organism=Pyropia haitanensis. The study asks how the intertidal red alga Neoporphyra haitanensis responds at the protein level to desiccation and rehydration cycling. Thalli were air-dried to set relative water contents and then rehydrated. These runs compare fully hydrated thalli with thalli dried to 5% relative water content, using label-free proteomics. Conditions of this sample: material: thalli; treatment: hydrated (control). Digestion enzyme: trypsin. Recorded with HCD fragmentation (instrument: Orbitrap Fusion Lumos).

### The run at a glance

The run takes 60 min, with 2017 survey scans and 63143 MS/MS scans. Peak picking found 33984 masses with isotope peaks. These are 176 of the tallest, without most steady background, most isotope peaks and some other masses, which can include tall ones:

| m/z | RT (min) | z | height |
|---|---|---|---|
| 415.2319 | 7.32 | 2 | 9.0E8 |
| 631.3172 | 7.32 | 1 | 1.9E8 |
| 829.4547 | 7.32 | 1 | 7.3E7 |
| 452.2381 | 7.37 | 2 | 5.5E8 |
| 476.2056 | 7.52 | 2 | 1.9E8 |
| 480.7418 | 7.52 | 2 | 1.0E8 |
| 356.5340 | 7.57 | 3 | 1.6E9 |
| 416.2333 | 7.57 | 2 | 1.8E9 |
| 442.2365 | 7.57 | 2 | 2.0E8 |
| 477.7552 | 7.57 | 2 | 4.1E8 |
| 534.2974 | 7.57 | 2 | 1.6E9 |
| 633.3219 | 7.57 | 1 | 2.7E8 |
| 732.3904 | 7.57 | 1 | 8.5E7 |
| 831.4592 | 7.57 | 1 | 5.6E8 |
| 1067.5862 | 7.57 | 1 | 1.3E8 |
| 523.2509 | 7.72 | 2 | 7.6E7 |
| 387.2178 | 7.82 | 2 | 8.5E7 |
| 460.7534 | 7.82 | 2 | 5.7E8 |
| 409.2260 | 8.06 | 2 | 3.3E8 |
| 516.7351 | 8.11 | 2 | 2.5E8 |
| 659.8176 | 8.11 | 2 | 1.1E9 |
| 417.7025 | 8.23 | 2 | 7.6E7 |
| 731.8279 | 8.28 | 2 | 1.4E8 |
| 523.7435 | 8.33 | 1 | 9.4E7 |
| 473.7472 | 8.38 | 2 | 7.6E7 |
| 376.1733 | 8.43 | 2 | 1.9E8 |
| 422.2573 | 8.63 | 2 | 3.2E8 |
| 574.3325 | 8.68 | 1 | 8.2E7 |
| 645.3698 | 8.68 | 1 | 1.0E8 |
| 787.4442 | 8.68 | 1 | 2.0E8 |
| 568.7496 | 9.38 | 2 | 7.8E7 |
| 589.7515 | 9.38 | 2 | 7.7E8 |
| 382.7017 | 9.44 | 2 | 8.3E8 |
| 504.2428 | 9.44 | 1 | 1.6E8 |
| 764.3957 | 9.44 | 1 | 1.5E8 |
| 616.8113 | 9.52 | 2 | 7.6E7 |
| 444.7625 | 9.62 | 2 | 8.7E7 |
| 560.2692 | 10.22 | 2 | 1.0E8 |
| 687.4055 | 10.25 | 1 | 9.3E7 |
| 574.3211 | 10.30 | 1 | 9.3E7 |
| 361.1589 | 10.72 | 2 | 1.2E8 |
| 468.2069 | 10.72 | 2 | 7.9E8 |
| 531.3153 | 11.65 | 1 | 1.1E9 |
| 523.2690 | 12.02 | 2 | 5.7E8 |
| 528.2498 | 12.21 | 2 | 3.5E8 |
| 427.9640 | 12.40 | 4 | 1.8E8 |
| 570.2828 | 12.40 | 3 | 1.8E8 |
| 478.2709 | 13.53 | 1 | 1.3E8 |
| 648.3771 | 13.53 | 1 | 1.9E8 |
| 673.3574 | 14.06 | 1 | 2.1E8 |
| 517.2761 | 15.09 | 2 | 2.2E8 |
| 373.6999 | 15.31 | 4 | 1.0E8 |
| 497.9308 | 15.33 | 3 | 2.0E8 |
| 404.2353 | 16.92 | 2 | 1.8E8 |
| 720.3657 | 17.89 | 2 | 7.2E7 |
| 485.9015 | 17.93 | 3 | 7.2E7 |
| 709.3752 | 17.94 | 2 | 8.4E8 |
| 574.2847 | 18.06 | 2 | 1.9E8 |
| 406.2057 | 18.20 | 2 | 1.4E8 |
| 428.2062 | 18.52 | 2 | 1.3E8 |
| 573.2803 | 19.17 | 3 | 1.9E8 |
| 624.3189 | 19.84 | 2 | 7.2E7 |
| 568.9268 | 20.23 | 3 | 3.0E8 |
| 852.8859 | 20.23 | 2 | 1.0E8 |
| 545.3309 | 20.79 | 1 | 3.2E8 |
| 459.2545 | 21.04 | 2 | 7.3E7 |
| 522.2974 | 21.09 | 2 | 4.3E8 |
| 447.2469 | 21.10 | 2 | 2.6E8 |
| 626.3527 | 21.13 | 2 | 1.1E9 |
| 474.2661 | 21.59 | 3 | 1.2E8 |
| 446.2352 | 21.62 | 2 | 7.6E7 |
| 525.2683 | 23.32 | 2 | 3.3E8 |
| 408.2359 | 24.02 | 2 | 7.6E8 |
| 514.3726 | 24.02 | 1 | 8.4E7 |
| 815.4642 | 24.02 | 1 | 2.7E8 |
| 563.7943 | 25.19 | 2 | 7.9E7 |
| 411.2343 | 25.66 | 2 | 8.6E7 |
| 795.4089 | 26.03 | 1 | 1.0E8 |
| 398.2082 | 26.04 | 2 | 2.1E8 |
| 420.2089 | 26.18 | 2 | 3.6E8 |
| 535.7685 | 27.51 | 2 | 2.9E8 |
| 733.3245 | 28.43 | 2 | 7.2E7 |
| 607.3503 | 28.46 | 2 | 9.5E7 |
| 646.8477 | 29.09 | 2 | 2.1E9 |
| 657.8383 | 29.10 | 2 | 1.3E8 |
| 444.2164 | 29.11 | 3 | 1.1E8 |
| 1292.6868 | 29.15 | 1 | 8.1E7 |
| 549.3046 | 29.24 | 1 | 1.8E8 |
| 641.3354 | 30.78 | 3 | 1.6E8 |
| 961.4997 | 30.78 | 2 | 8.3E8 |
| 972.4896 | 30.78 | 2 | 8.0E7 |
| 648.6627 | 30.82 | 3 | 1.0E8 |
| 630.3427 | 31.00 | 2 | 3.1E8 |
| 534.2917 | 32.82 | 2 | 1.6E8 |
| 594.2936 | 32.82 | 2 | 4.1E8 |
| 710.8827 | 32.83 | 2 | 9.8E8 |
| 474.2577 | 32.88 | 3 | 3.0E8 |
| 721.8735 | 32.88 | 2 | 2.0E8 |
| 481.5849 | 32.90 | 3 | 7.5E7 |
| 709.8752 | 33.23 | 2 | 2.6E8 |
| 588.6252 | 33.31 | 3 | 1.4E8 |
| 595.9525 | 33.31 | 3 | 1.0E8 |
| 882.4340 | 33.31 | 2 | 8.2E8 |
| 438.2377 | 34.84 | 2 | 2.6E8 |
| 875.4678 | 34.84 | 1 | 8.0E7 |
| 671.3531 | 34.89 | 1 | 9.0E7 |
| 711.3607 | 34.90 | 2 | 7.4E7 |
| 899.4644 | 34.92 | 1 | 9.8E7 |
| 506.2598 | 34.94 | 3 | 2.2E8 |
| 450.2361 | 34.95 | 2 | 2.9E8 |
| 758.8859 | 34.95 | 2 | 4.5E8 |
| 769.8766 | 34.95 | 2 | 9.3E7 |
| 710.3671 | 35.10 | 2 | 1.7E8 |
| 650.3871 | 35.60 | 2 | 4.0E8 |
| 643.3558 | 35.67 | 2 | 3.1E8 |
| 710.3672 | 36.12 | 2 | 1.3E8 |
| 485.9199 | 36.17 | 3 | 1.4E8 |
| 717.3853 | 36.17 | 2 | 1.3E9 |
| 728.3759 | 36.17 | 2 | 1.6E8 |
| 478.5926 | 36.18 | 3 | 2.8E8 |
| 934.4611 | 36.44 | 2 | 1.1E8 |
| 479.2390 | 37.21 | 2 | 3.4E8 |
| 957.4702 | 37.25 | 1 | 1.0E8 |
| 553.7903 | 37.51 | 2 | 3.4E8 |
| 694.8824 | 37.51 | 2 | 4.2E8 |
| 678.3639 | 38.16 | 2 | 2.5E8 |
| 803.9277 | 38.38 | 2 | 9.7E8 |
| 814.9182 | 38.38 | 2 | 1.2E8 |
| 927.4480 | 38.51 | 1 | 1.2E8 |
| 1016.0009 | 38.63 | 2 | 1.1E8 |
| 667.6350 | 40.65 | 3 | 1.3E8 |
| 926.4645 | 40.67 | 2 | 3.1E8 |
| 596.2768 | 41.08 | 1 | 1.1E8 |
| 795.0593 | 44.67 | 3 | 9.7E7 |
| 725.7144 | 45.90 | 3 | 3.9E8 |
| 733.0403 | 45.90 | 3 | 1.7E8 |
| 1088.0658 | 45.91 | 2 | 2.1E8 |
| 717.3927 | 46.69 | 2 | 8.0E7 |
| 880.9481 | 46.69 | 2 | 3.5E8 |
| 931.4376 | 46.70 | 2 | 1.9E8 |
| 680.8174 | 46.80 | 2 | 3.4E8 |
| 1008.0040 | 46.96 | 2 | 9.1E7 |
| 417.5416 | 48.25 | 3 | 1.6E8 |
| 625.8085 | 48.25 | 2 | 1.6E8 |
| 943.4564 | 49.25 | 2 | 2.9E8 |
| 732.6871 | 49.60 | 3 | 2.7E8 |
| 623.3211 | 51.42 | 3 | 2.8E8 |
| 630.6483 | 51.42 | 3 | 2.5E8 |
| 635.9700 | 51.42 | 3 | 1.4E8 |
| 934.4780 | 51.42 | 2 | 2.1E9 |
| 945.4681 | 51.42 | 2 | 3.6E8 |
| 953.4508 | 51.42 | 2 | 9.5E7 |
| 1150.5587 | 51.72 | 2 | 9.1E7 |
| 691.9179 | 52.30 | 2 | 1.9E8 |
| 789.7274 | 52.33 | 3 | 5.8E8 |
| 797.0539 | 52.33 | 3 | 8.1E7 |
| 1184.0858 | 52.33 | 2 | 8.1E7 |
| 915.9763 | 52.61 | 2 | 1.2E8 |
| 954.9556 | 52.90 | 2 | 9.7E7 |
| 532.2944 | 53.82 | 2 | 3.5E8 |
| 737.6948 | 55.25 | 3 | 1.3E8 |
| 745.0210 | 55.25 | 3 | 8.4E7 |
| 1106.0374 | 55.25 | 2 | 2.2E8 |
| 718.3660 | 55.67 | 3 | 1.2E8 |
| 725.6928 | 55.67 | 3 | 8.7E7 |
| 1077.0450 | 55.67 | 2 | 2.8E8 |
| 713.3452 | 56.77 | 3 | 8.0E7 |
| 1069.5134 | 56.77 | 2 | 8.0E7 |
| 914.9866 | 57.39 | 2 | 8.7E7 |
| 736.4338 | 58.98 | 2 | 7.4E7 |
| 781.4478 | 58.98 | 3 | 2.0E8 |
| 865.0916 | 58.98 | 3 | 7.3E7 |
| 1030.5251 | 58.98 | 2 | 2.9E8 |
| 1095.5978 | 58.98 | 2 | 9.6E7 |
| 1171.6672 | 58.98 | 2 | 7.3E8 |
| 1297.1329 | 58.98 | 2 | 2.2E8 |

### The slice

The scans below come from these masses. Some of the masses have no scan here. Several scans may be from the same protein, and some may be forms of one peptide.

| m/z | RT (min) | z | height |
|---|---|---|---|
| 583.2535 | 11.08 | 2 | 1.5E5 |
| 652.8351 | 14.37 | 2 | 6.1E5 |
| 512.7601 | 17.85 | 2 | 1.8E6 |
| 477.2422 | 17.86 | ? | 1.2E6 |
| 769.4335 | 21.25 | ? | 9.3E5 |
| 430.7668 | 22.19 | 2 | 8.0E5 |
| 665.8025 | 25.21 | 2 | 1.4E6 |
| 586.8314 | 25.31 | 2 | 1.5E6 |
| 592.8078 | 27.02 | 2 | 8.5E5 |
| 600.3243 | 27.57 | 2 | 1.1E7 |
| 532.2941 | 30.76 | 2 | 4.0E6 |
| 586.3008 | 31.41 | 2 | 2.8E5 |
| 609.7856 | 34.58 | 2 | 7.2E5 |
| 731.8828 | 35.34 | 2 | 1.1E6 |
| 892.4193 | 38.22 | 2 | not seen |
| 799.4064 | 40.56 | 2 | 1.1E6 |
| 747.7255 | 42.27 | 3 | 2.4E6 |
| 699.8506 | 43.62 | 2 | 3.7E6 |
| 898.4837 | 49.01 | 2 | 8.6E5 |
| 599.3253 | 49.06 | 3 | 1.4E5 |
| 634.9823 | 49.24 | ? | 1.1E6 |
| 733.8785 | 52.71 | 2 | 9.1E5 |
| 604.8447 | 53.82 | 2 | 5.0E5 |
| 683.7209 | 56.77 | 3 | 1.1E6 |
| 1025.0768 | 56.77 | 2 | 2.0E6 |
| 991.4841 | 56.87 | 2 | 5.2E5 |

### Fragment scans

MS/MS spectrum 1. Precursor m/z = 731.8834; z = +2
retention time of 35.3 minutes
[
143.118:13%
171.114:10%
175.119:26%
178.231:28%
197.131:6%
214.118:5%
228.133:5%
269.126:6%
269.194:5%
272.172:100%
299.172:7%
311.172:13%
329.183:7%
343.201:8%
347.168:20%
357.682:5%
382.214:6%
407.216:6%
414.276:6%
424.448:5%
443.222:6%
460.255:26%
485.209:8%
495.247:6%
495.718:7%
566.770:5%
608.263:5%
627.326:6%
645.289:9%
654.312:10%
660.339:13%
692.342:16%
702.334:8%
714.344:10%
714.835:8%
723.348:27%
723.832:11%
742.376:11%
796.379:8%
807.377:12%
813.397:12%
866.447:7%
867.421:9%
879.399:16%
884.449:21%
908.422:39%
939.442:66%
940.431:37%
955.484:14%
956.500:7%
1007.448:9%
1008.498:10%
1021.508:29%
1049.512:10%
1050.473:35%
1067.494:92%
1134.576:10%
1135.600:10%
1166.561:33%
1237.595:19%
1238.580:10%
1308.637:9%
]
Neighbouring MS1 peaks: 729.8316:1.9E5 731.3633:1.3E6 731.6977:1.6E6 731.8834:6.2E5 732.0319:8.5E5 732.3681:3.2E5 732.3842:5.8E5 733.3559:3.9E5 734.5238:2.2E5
Shortlist: {"VASALLTDAYADPR": 0.99}
From: Uncharacterized protein (I4F81_004837, A0ACC3BXF4, Pyropia yezoensis)
Peaks accounted for: a2 at 143.118, b2 at 171.114, y1 at 175.119, y2 at 272.172, b4-H2O at 311.172, b4 at 329.183, int. ASAL at 343.201, y6 at 692.342, y7 at 807.377, y8 at 908.422, y9 at 1021.508, y10 at 1134.576

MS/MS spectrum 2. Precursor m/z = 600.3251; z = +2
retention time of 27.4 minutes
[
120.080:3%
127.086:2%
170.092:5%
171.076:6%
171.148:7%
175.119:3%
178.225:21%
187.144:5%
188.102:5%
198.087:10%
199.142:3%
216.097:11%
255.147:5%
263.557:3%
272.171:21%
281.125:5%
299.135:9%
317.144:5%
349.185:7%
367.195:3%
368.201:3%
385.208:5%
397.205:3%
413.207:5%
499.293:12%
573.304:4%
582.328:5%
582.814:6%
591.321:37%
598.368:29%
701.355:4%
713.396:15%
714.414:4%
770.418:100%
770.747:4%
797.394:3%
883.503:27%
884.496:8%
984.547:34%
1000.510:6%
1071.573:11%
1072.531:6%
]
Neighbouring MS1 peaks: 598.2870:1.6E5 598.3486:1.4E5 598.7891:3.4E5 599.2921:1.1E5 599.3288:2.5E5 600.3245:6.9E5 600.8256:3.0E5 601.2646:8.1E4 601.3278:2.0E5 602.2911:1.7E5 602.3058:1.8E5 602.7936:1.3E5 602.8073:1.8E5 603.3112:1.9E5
Shortlist: {"QSTIGDVNIPR": 0.99}
From: Uncharacterized protein (I4F81_002756, A0ACC3BQN2, Pyropia yezoensis)
Peaks accounted for: y1 at 175.119, a2 at 188.102, b2-H2O at 198.087, b2 at 216.097, y2-NH3 at 255.147, y2 at 272.171, b3-H2O at 299.135, b3 at 317.144, int. IGDV at 385.208, b4-NH3 at 413.207, y4 at 499.293, precursor-H2O²⁺ at 591.321, y5 at 598.368, b7 at 701.355, y6 at 713.396, y7 at 770.418, b8-H2O at 797.394, y8 at 883.503, y9 at 984.547, y10 at 1071.573

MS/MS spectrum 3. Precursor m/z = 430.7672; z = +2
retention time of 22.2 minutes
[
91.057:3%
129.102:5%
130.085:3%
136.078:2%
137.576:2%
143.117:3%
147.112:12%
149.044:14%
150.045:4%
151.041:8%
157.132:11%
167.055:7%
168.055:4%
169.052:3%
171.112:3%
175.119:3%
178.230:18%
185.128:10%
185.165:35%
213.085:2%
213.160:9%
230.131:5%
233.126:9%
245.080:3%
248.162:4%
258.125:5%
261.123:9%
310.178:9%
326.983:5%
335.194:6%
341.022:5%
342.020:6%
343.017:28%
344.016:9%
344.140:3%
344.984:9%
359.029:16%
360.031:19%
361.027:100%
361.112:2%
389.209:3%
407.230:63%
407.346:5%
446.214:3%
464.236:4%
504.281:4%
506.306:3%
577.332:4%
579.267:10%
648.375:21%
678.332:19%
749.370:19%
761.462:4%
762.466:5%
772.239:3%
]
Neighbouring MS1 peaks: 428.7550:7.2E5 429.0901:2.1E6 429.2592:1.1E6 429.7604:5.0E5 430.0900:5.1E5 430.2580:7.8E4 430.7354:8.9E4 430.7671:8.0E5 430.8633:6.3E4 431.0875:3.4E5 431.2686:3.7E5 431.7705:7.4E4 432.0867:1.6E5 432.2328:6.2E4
Shortlist: {"VLAAVPYK": 0.99}
From: Uncharacterized protein (I4F81_010944, A0ACC3CE50, Pyropia yezoensis)
Peaks accounted for: y1-H2O at 129.102, y1-NH3 at 130.085, immonium Y at 136.078, y1 at 147.112, a2 at 185.165, b2 at 213.160, y2 at 310.178, y3 at 407.230, y4 at 506.306, y5 at 577.332, y6 at 648.375, y7 at 761.462

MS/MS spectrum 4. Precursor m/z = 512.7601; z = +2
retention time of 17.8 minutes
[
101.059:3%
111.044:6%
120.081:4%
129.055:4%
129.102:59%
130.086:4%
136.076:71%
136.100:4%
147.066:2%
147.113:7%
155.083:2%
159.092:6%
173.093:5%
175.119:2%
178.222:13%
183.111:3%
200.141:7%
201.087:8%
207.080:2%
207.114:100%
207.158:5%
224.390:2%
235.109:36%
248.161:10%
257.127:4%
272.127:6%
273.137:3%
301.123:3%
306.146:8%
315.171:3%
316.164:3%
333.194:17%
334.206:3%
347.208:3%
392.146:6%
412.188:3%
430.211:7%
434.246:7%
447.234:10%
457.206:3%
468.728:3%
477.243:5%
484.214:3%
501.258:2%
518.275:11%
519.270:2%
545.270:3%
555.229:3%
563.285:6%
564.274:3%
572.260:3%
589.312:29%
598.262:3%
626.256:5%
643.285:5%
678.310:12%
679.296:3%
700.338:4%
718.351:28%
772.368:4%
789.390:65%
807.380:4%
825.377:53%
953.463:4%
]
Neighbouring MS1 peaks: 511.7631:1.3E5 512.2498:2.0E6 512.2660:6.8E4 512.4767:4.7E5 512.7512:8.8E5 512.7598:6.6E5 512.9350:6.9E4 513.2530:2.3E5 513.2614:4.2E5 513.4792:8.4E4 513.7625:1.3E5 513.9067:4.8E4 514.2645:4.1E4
Shortlist: {"AKFDEWTK": 0.99}
From: Uncharacterized protein (I4F81_002756, A0ACC3BQN2, Pyropia yezoensis)
Peaks accounted for: immonium F at 120.081, y1-H2O at 129.102, y1-NH3 at 130.086, y1 at 147.113, immonium W at 159.092, b2-NH3 at 183.111, b2 at 200.141, y2 at 248.161, y4-H2O²⁺ at 273.137, b3 at 347.208, int. FDE at 392.146, y3 at 434.246, y7-NH3²⁺ at 468.728, y7²⁺ at 477.243, y4-H2O at 545.270, y4 at 563.285, y5 at 678.310, y6-H2O at 807.380, y6 at 825.377, y7 at 953.463

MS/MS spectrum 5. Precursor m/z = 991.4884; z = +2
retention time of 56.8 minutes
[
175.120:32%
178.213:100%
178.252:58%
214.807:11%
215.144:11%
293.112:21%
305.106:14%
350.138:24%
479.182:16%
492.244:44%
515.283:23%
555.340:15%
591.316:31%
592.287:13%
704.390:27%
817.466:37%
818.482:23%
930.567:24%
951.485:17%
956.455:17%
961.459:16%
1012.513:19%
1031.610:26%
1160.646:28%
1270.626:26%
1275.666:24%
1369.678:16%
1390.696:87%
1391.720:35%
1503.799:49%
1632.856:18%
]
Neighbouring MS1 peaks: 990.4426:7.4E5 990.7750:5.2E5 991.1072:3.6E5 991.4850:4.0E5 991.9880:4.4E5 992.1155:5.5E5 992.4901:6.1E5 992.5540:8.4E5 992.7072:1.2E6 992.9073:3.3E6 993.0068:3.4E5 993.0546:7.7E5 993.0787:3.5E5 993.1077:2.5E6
Shortlist: {"DAYELDDETLLLVTTDR": 0.99}
From: Uncharacterized protein (I4F81_010944, A0ACC3CE50, Pyropia yezoensis)
Peaks accounted for: y1 at 175.120, int. YE at 293.112, b3 at 350.138, b4 at 479.182, y4 at 492.244, y5 at 591.316, y6 at 704.390, y7 at 817.466, y8 at 930.567, y9 at 1031.610, y10 at 1160.646, y11 at 1275.666, y12 at 1390.696, y13 at 1503.799, y14 at 1632.856

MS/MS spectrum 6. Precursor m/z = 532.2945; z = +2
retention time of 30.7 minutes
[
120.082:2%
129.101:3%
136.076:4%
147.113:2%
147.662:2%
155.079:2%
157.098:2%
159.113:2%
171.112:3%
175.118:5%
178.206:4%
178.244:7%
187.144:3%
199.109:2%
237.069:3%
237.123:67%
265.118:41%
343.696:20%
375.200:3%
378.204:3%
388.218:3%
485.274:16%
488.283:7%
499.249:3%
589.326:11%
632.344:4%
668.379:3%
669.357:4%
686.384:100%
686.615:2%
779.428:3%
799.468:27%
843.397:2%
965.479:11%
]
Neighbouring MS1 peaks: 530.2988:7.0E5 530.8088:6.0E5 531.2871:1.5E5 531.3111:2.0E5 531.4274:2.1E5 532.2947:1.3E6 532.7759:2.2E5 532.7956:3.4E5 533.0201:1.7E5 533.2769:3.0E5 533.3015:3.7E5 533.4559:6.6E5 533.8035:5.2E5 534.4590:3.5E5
Shortlist: {"TYLPTIAER": 0.99}
From: Uncharacterized protein (I4F81_010944, A0ACC3CE50, Pyropia yezoensis)
Peaks accounted for: immonium Y at 136.076, int. PT-CO at 171.112, y1 at 175.118, int. PT at 199.109, a2 at 237.123, b2 at 265.118, y6²⁺ at 343.696, y3 at 375.200, b3 at 378.204, y4 at 488.283, y5 at 589.326, y6-H2O at 668.379, y6-NH3 at 669.357, y6 at 686.384, y7 at 799.468

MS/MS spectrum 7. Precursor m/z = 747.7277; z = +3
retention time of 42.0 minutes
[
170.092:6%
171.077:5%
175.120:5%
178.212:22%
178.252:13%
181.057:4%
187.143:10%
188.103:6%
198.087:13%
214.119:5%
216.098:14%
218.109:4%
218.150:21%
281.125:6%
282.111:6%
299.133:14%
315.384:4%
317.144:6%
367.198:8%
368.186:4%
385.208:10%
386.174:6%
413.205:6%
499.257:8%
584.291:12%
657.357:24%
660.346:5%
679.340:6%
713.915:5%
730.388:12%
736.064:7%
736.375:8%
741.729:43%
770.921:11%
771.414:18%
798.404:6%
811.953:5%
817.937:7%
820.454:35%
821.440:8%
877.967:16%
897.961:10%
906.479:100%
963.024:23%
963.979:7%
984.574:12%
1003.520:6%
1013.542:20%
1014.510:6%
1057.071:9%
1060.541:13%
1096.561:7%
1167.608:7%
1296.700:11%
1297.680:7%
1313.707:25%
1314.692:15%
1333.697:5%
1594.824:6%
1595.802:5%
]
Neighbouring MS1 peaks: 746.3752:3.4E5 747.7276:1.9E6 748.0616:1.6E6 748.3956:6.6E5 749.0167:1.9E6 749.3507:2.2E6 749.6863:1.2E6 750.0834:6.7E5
Relative to scan 2, the neutral mass is about 1041.53 Da heavier. Shared peaks include scan 2's b2 and b3. Shifted by that mass: scan 2's y2 to 1313.707 (y12 here).
Shortlist: {"QSTIGDVNIPRPGGLFNQEAK": 0.99}
From: Uncharacterized protein (I4F81_002756, A0ACC3BQN2, Pyropia yezoensis)
Peaks accounted for: a2 at 188.103, b2-H2O at 198.087, int. VN at 214.119, b2 at 216.098, y2 at 218.150, b3-H2O at 299.133, b3 at 317.144, int. IGDV at 385.208, b4-NH3 at 413.205, y12²⁺ at 657.357, y6 at 736.375, precursor-H2O³⁺ at 741.729, y14²⁺ at 770.921, y15-NH3²⁺ at 811.953, b16-H2O²⁺ at 817.937, y15²⁺ at 820.454, y16²⁺ at 877.967, y17-NH3²⁺ at 897.961, y8 at 906.479, y18²⁺ at 963.024, b19-H2O²⁺ at 1003.520, y19²⁺ at 1013.542, y20²⁺ at 1057.071, y10 at 1060.541, y12-NH3 at 1296.700, y12 at 1313.707

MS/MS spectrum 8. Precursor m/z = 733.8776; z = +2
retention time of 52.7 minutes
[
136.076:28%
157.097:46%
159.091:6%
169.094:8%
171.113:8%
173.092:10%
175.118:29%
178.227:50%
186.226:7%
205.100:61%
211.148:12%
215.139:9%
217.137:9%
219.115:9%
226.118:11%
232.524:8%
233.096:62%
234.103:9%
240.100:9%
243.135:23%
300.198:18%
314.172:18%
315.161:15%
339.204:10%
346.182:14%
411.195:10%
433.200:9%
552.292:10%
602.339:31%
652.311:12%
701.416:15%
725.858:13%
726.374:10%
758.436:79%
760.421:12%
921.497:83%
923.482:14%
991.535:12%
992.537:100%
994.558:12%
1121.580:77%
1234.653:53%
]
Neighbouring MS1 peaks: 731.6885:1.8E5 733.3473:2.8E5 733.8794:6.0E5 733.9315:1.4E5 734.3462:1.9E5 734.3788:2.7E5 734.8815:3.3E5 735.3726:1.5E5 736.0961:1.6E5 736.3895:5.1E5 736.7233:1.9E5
Shortlist: {"TMLEAYGVWQLR": 0.99}
From: Uncharacterized protein (I4F81_006229, A0ACC3C100, Pyropia yezoensis)
Peaks accounted for: immonium Y at 136.076, int. GV at 157.097, immonium W at 159.091, y1 at 175.118, a2 at 205.100, int. LE-CO at 215.139, b2 at 233.096, int. LE at 243.135, int. LEA at 314.172, b3 at 346.182, y9-H2O²⁺ at 552.292, y4 at 602.339, y5 at 701.416, y6 at 758.436, y7 at 921.497, y8 at 992.537, y9 at 1121.580, y10 at 1234.653

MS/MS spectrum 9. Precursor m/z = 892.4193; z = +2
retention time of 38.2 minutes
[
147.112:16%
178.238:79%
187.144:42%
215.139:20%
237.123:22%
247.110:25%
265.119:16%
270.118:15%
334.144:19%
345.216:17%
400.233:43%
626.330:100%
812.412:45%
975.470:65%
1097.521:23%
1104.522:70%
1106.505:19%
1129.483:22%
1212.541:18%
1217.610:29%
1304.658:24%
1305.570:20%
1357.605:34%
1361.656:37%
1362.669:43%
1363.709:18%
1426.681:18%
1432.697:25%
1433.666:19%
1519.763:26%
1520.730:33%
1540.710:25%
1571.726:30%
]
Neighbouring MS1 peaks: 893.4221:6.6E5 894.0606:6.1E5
Shortlist: {"YTSAGSIEYWPEPQR": 0.99}
From: Uncharacterized protein (I4F81_000222, A0ACC3BIM7, Pyropia yezoensis)
Peaks accounted for: a2 at 237.123, b2-H2O at 247.110, b2 at 265.119, b3-H2O at 334.144, y3 at 400.233, y5 at 626.330, y6 at 812.412, y7 at 975.470, y8 at 1104.522, y9 at 1217.610, y11 at 1361.656, y11 M+1 at 1362.669, y12 at 1432.697

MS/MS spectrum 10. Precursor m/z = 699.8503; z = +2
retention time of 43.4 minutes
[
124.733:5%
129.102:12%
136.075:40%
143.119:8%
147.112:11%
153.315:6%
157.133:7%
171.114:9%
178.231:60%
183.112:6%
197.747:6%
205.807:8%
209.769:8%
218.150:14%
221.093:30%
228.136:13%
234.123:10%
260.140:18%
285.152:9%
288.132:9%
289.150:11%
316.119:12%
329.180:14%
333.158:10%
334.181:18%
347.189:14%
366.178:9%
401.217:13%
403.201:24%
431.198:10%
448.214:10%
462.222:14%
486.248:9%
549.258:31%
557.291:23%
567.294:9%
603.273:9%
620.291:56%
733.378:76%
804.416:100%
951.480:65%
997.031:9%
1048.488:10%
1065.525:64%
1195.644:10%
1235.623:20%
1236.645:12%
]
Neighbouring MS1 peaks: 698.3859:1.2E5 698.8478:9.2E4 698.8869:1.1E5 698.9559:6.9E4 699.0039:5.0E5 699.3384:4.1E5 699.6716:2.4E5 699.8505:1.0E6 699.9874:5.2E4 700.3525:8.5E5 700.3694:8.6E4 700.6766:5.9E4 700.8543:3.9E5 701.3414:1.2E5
Shortlist: {"YGLNFALASDEAK": 0.99}
From: Uncharacterized protein (I4F81_006229, A0ACC3C100, Pyropia yezoensis)
Peaks accounted for: y1-H2O at 129.102, immonium Y at 136.075, int. GL-CO at 143.119, y1 at 147.112, int. GL at 171.114, y2 at 218.150, b2 at 221.093, int. LN at 228.136, y3-H2O at 329.180, int. NFA at 333.158, b3 at 334.181, y3 at 347.189, b4-NH3 at 431.198, b4 at 448.214, y4 at 462.222, y5 at 549.258, y6-NH3 at 603.273, y6 at 620.291, y7 at 733.378, y8 at 804.416, y9 at 951.480, y10-NH3 at 1048.488, y10 at 1065.525, y12 at 1235.623

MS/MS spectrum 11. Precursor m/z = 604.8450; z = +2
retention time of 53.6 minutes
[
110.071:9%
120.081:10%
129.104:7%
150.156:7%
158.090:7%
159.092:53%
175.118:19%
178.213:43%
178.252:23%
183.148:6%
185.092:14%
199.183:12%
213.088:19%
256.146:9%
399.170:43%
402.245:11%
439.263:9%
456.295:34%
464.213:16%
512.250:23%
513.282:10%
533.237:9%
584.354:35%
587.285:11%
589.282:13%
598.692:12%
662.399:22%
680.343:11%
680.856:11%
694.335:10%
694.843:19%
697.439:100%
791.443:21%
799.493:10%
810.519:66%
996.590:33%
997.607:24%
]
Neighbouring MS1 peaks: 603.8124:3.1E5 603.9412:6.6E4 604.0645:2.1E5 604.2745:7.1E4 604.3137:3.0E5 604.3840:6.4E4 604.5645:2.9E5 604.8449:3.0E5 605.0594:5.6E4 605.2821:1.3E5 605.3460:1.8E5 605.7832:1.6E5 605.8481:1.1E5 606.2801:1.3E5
Shortlist: {"DPWLLQPLAR": 0.99}
From: Uncharacterized protein (I4F81_001971, A0ACC3BN95, Pyropia yezoensis)
Peaks accounted for: y1-NH3 at 158.090, immonium W at 159.092, y1 at 175.118, a2 at 185.092, b2 at 213.088, b3 at 399.170, y4-NH3 at 439.263, y4 at 456.295, b4 at 512.250, y5 at 584.354, y6 at 697.439, y7 at 810.519, y8 at 996.590

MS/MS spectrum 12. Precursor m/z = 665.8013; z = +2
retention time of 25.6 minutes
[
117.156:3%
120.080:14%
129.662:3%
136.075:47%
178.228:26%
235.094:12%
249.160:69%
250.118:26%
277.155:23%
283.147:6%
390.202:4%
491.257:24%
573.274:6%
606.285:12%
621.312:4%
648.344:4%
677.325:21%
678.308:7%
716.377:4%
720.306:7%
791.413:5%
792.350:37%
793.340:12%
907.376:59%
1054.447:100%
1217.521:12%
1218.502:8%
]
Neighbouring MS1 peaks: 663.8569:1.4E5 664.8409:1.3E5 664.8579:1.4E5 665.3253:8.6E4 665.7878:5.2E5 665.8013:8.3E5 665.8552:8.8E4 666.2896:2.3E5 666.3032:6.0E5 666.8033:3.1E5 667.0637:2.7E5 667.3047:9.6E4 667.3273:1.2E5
Shortlist: {"LYFDDADTQSR": 0.99}
From: Uncharacterized protein (I4F81_010944, A0ACC3CE50, Pyropia yezoensis)
Peaks accounted for: immonium F at 120.080, immonium Y at 136.075, a2 at 249.160, b2 at 277.155, y4 at 491.257, y5 at 606.285, y6 at 677.325, y7 at 792.350, y8 at 907.376, y9 at 1054.447

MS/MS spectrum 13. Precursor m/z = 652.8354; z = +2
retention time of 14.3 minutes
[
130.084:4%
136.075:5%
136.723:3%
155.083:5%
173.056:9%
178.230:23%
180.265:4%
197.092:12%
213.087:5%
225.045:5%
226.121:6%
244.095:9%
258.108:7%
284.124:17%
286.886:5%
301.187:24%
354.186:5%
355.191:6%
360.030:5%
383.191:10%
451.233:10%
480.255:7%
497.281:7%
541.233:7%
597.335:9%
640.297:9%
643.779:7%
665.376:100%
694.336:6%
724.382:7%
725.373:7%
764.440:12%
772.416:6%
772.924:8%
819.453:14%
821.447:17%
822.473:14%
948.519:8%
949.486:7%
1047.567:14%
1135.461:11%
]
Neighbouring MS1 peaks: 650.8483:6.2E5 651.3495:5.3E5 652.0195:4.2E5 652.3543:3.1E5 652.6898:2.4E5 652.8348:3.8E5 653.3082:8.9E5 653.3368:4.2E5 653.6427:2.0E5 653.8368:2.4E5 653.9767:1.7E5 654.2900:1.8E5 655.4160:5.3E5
Shortlist: {"AADPDAVPAPPQR": 0.90}
From: Uncharacterized protein (I4F81_004837, A0ACC3BXF4, Pyropia yezoensis)
Peaks accounted for: b3 at 258.108, int. ADP at 284.124, int. PDAV at 383.191, y4-NH3 at 480.255, y4 at 497.281, b6 at 541.233, b7 at 640.297, y6 at 665.376, y7 at 764.440, y10 at 1047.567

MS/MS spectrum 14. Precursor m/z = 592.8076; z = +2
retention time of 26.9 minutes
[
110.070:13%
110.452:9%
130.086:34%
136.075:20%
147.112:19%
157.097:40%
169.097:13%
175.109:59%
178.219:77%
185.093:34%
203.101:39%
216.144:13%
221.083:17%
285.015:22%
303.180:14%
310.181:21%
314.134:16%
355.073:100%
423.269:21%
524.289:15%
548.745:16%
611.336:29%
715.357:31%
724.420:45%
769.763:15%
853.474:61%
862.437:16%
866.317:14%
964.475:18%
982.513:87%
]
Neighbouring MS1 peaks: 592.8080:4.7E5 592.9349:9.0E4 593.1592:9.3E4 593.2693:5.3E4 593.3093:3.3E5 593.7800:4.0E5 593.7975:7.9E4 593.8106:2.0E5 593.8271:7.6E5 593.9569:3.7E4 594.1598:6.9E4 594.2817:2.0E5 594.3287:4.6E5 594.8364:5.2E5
Shortlist: {"TTEELSTLYK": 0.99}
From: Uncharacterized protein (I4F81_001971, A0ACC3BN95, Pyropia yezoensis)
Peaks accounted for: y1-NH3 at 130.086, immonium Y at 136.075, y1 at 147.112, a2 at 175.109, b2-H2O at 185.093, b2 at 203.101, y2 at 310.181, b3-H2O at 314.134, y5 at 611.336, y6 at 724.420, y7 at 853.474, y8 at 982.513

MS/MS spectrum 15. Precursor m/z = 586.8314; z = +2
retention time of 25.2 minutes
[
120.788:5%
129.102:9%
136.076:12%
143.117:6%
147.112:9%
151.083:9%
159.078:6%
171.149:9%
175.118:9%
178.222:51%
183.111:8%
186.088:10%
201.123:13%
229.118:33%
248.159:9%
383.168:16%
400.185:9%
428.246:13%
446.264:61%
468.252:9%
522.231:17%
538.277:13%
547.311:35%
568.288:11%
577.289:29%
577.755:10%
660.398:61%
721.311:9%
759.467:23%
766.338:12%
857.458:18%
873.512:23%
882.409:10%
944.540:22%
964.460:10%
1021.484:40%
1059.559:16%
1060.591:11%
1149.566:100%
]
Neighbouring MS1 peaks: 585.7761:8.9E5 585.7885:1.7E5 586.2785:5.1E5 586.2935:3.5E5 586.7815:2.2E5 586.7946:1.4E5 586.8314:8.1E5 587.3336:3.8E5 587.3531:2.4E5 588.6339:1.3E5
Shortlist: {"LDANVLTPTTK": 0.99}
From: Uncharacterized protein (I4F81_010944, A0ACC3CE50, Pyropia yezoensis)
Peaks accounted for: y1-H2O at 129.102, y1 at 147.112, int. AN at 186.088, a2 at 201.123, b2 at 229.118, y2 at 248.159, int. DANV at 400.185, y4-H2O at 428.246, y4 at 446.264, y5 at 547.311, y6 at 660.398, y7 at 759.467, y8 at 873.512, y9 at 944.540, y10 at 1059.559

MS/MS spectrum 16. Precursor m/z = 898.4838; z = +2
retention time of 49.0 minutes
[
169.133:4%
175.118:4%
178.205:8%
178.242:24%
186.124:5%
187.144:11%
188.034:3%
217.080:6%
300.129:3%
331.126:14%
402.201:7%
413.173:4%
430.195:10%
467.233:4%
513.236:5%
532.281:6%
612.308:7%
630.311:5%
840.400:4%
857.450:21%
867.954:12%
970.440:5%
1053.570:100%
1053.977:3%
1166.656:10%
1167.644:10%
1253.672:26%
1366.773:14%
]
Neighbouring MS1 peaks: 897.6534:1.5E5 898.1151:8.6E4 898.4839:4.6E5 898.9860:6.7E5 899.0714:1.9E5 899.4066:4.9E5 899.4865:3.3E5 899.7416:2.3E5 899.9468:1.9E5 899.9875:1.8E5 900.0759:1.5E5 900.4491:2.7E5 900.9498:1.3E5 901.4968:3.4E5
Shortlist: {"SENVLSLPVPVEAATNR": 0.99}
From: Uncharacterized protein (I4F81_004837, A0ACC3BXF4, Pyropia yezoensis)
Peaks accounted for: y1 at 175.118, b2 at 217.080, b3 at 331.126, a4 at 402.201, b4 at 430.195, y5 at 532.281, b6 at 630.311, y8 at 857.450, y10 at 1053.570, y11 at 1166.656, y13 at 1366.773

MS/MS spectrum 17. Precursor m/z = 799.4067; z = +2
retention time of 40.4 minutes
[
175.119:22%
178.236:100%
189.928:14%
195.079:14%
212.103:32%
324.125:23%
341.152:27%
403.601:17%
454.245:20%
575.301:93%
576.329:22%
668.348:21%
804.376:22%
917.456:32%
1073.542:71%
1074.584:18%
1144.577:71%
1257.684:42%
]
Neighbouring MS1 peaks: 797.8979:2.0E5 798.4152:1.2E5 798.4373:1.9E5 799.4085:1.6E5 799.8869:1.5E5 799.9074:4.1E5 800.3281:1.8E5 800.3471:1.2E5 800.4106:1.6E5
Shortlist: {"NPELAGVLNDPATMR": 0.99}
From: Uncharacterized protein (I4F81_001853, A0ACC3BNC6, Pyropia yezoensis)
Peaks accounted for: y1 at 175.119, b2-NH3 at 195.079, b2 at 212.103, b3-NH3 at 324.125, b3 at 341.152, y5 at 575.301, y7 at 804.376, y8 at 917.456, y10 at 1073.542, y11 at 1144.577, y12 at 1257.684

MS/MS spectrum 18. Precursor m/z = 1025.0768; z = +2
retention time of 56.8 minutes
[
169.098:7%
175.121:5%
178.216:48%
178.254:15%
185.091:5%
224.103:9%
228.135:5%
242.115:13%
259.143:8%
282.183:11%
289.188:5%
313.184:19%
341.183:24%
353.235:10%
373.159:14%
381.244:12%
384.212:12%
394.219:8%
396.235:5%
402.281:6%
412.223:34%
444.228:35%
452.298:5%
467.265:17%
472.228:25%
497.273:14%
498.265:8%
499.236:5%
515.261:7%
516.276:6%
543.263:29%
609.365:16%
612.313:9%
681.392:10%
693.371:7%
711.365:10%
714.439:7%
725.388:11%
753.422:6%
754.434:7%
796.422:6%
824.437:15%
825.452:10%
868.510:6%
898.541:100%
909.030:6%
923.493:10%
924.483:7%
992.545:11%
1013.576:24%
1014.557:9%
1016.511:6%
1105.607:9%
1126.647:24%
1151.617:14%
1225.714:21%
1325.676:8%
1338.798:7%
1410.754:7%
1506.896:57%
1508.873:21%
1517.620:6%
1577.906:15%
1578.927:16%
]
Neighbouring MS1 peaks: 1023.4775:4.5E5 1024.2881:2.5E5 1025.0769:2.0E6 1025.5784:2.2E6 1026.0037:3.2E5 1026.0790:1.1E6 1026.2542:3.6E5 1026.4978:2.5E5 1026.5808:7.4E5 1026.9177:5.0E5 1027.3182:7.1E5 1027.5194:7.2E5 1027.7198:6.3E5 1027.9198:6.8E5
Shortlist: {"MPSGVAPALVLDPSGAALLAAK": 0.90}
From: Uncharacterized protein (I4F81_010944, A0ACC3CE50, Pyropia yezoensis)
Peaks accounted for: int. PSG-H2O at 224.103, int. GVA at 228.135, int. PSG at 242.115, int. PAL at 282.183, y3 at 289.188, int. PSGV at 341.183, b4 at 373.159, int. PSGVA at 412.223, a5 at 444.228, b5 at 472.228, int. PSGAAL at 497.273, b6 at 543.263, int. PALVLD at 609.365, y8 at 714.439, b9 at 824.437, y10 at 898.541, b10 at 923.493, y11 at 1013.576, y12 at 1126.647, b12 at 1151.617, y13 at 1225.714, y14 at 1338.798, y16 at 1506.896, y17 at 1577.906

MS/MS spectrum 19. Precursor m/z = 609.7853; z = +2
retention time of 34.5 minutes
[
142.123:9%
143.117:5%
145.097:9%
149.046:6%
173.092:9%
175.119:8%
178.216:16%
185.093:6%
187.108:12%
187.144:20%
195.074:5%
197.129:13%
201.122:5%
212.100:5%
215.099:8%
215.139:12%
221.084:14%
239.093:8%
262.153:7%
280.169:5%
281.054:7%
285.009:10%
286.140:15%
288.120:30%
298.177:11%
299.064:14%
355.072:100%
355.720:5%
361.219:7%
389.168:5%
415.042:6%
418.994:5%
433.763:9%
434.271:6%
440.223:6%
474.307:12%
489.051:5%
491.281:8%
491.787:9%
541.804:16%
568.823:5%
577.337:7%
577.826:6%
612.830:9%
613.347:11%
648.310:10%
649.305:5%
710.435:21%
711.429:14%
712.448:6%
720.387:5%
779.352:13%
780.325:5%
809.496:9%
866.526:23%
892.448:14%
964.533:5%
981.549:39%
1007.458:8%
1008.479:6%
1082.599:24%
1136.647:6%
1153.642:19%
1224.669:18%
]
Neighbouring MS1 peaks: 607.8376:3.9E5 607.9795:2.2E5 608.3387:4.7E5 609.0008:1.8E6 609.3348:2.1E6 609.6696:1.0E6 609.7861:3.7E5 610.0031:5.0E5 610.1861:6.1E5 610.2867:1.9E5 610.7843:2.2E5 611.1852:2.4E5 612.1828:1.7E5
Shortlist: {"NPDLMNEMVR": 0.90}
From: Uncharacterized protein (I4F81_001853, A0ACC3BNC6, Pyropia yezoensis)
Peaks accounted for: y1 at 175.119, b2-NH3 at 195.074, b2 at 212.100, b4 at 440.223, y5 at 648.310, y6 at 779.352, y7 at 892.448, y8 at 1007.458

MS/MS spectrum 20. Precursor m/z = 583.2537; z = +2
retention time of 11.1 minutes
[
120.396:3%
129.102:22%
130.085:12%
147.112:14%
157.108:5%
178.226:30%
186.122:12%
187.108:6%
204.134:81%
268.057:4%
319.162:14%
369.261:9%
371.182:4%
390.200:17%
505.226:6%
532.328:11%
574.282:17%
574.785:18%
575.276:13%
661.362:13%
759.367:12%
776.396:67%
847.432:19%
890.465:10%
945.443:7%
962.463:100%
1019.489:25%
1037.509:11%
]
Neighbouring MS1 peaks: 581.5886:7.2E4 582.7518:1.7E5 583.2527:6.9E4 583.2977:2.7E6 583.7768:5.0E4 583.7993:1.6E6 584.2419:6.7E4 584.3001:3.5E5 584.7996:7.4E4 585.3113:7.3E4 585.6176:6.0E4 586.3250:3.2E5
Shortlist: {"MANGM(+15.99)APSADGK": 0.50, "M(+15.99)ANGMAPSADGK": 0.35}
These differ only in where the modification sits.
From: Uncharacterized protein (I4F81_007756, A0ACC3C4X6, Pyropia yezoensis)
Peaks accounted for under the best match: y1-H2O at 129.102, y1-NH3 at 130.085, y1 at 147.112, y2-H2O at 186.122, y2-NH3 at 187.108, y2 at 204.134, y3 at 319.162, y4 at 390.200, y6 at 574.282

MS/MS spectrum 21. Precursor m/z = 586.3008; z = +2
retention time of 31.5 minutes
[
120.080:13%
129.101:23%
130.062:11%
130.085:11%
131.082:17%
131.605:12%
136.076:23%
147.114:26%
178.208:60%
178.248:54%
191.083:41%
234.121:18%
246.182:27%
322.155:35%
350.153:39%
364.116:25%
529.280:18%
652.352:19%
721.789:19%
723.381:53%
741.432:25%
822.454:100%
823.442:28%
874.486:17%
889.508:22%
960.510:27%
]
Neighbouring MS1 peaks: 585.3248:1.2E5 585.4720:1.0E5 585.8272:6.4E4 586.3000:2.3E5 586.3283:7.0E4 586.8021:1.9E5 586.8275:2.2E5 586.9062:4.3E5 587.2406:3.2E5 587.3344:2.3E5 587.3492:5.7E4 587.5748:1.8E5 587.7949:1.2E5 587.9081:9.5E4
Shortlist: {"YWVAATYAAR": 0.70, "another sequence or form": 0.30}
From: Uncharacterized protein (I4F81_010944, A0ACC3CE50, Pyropia yezoensis), if the peptide is right
Peaks accounted for: immonium Y at 136.076, a2 at 322.155, b2 at 350.153, y6 at 652.352, y7 at 723.381, y8 at 822.454

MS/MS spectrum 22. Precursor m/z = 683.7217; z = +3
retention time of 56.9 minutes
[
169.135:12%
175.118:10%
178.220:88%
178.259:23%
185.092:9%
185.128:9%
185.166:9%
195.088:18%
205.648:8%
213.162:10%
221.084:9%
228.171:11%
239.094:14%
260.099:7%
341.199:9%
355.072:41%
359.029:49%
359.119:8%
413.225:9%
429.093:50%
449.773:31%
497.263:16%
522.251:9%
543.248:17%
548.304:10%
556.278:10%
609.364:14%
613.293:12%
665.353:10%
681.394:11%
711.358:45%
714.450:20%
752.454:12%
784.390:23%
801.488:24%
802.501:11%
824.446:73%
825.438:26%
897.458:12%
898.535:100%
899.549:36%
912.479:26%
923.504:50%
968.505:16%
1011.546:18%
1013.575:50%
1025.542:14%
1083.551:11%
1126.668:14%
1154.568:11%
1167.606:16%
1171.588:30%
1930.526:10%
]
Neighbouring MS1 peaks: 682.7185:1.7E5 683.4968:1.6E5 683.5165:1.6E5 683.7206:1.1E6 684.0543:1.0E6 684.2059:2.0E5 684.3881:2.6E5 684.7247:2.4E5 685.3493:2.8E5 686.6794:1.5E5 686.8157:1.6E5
The same neutral mass as scan 18, in a different charge state and at about the same time. Recurring here: that scan's b9, b10, y8, y10, y11 and y12.
Shortlist: {"MPSGVAPALVLDPSGAALLAAK": 0.90}
From: Uncharacterized protein (I4F81_010944, A0ACC3CE50, Pyropia yezoensis)
Peaks accounted for: y10²⁺ at 449.773, int. PALVLD at 609.364, b8 at 711.358, y8 at 714.450, y9 at 801.488, b9 at 824.446, y10 at 898.535, b10 at 923.504, y11 at 1013.575, y12 at 1126.668

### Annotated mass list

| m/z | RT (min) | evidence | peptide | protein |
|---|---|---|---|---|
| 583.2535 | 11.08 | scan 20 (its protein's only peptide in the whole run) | MANGM(+15.99)APSADGK (site uncertain) | Uncharacterized protein (A0ACC3C4X6) (rests on one peptide) |
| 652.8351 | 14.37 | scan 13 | AADPDAVPAPPQR | Uncharacterized protein (A0ACC3BXF4) |
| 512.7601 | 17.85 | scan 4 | AKFDEWTK | Uncharacterized protein (A0ACC3BQN2) |
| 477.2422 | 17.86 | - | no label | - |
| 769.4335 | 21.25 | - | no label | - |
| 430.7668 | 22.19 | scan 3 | VLAAVPYK | Uncharacterized protein (A0ACC3CE50) |
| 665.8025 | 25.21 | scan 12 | LYFDDADTQSR | Uncharacterized protein (A0ACC3CE50) |
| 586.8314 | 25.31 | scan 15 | LDANVLTPTTK | Uncharacterized protein (A0ACC3CE50) |
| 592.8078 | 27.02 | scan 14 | TTEELSTLYK | Uncharacterized protein (A0ACC3BN95) |
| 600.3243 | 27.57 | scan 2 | QSTIGDVNIPR | Uncharacterized protein (A0ACC3BQN2) |
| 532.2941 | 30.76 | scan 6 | TYLPTIAER | Uncharacterized protein (A0ACC3CE50) |
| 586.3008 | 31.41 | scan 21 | YWVAATYAAR (uncertain) | Uncharacterized protein (A0ACC3CE50), if the peptide is right |
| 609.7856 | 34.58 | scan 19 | NPDLMNEMVR | Uncharacterized protein (A0ACC3BNC6) |
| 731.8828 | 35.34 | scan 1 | VASALLTDAYADPR | Uncharacterized protein (A0ACC3BXF4) |
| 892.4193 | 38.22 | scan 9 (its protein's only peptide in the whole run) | YTSAGSIEYWPEPQR | Uncharacterized protein (A0ACC3BIM7) (rests on one peptide) |
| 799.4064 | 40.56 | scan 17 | NPELAGVLNDPATMR | Uncharacterized protein (A0ACC3BNC6) |
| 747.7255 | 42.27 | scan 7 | QSTIGDVNIPRPGGLFNQEAK | Uncharacterized protein (A0ACC3BQN2) |
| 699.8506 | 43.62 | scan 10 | YGLNFALASDEAK | Uncharacterized protein (A0ACC3C100) |
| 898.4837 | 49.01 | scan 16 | SENVLSLPVPVEAATNR | Uncharacterized protein (A0ACC3BXF4) |
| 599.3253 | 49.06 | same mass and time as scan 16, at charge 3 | SENVLSLPVPVEAATNR | Uncharacterized protein (A0ACC3BXF4) |
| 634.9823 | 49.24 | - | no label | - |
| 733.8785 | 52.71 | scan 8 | TMLEAYGVWQLR | Uncharacterized protein (A0ACC3C100) |
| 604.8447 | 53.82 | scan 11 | DPWLLQPLAR | Uncharacterized protein (A0ACC3BN95) |
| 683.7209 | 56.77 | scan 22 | MPSGVAPALVLDPSGAALLAAK | Uncharacterized protein (A0ACC3CE50) |
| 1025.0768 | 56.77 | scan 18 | MPSGVAPALVLDPSGAALLAAK | Uncharacterized protein (A0ACC3CE50) |
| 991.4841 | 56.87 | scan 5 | DAYELDDETLLLVTTDR | Uncharacterized protein (A0ACC3CE50) |

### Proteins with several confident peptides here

- Scans 1, 13 and 16: 3 peptides of Uncharacterized protein (I4F81_004837, A0ACC3BXF4, Pyropia yezoensis). These scans cover residues 446-459, 467-479 and 577-593 of its 945 residues.
- Scans 2, 4 and 7: 3 peptides of Uncharacterized protein (I4F81_002756, A0ACC3BQN2, Pyropia yezoensis). These scans cover residues 84-112 of its 141 residues.
- Scans 3, 5, 6, 12, 15, 18 and 22: 6 peptides of Uncharacterized protein (I4F81_010944, A0ACC3CE50, Pyropia yezoensis). These scans cover residues 177-198, 222-241, 268-284, 291-298 and 382-392 of its 554 residues. Scan 21 may belong here too.
- Scans 8 and 10: 2 peptides of Uncharacterized protein (I4F81_006229, A0ACC3C100, Pyropia yezoensis). These scans cover residues 208-232 of its 278 residues.
- Scans 11 and 14: 2 peptides of Uncharacterized protein (I4F81_001971, A0ACC3BN95, Pyropia yezoensis). These scans cover residues 284-293 and 444-453 of its 459 residues.
- Scans 17 and 19: 2 peptides of Uncharacterized protein (I4F81_001853, A0ACC3BNC6, Pyropia yezoensis). These scans cover residues 236-250 and 258-267 of its 624 residues.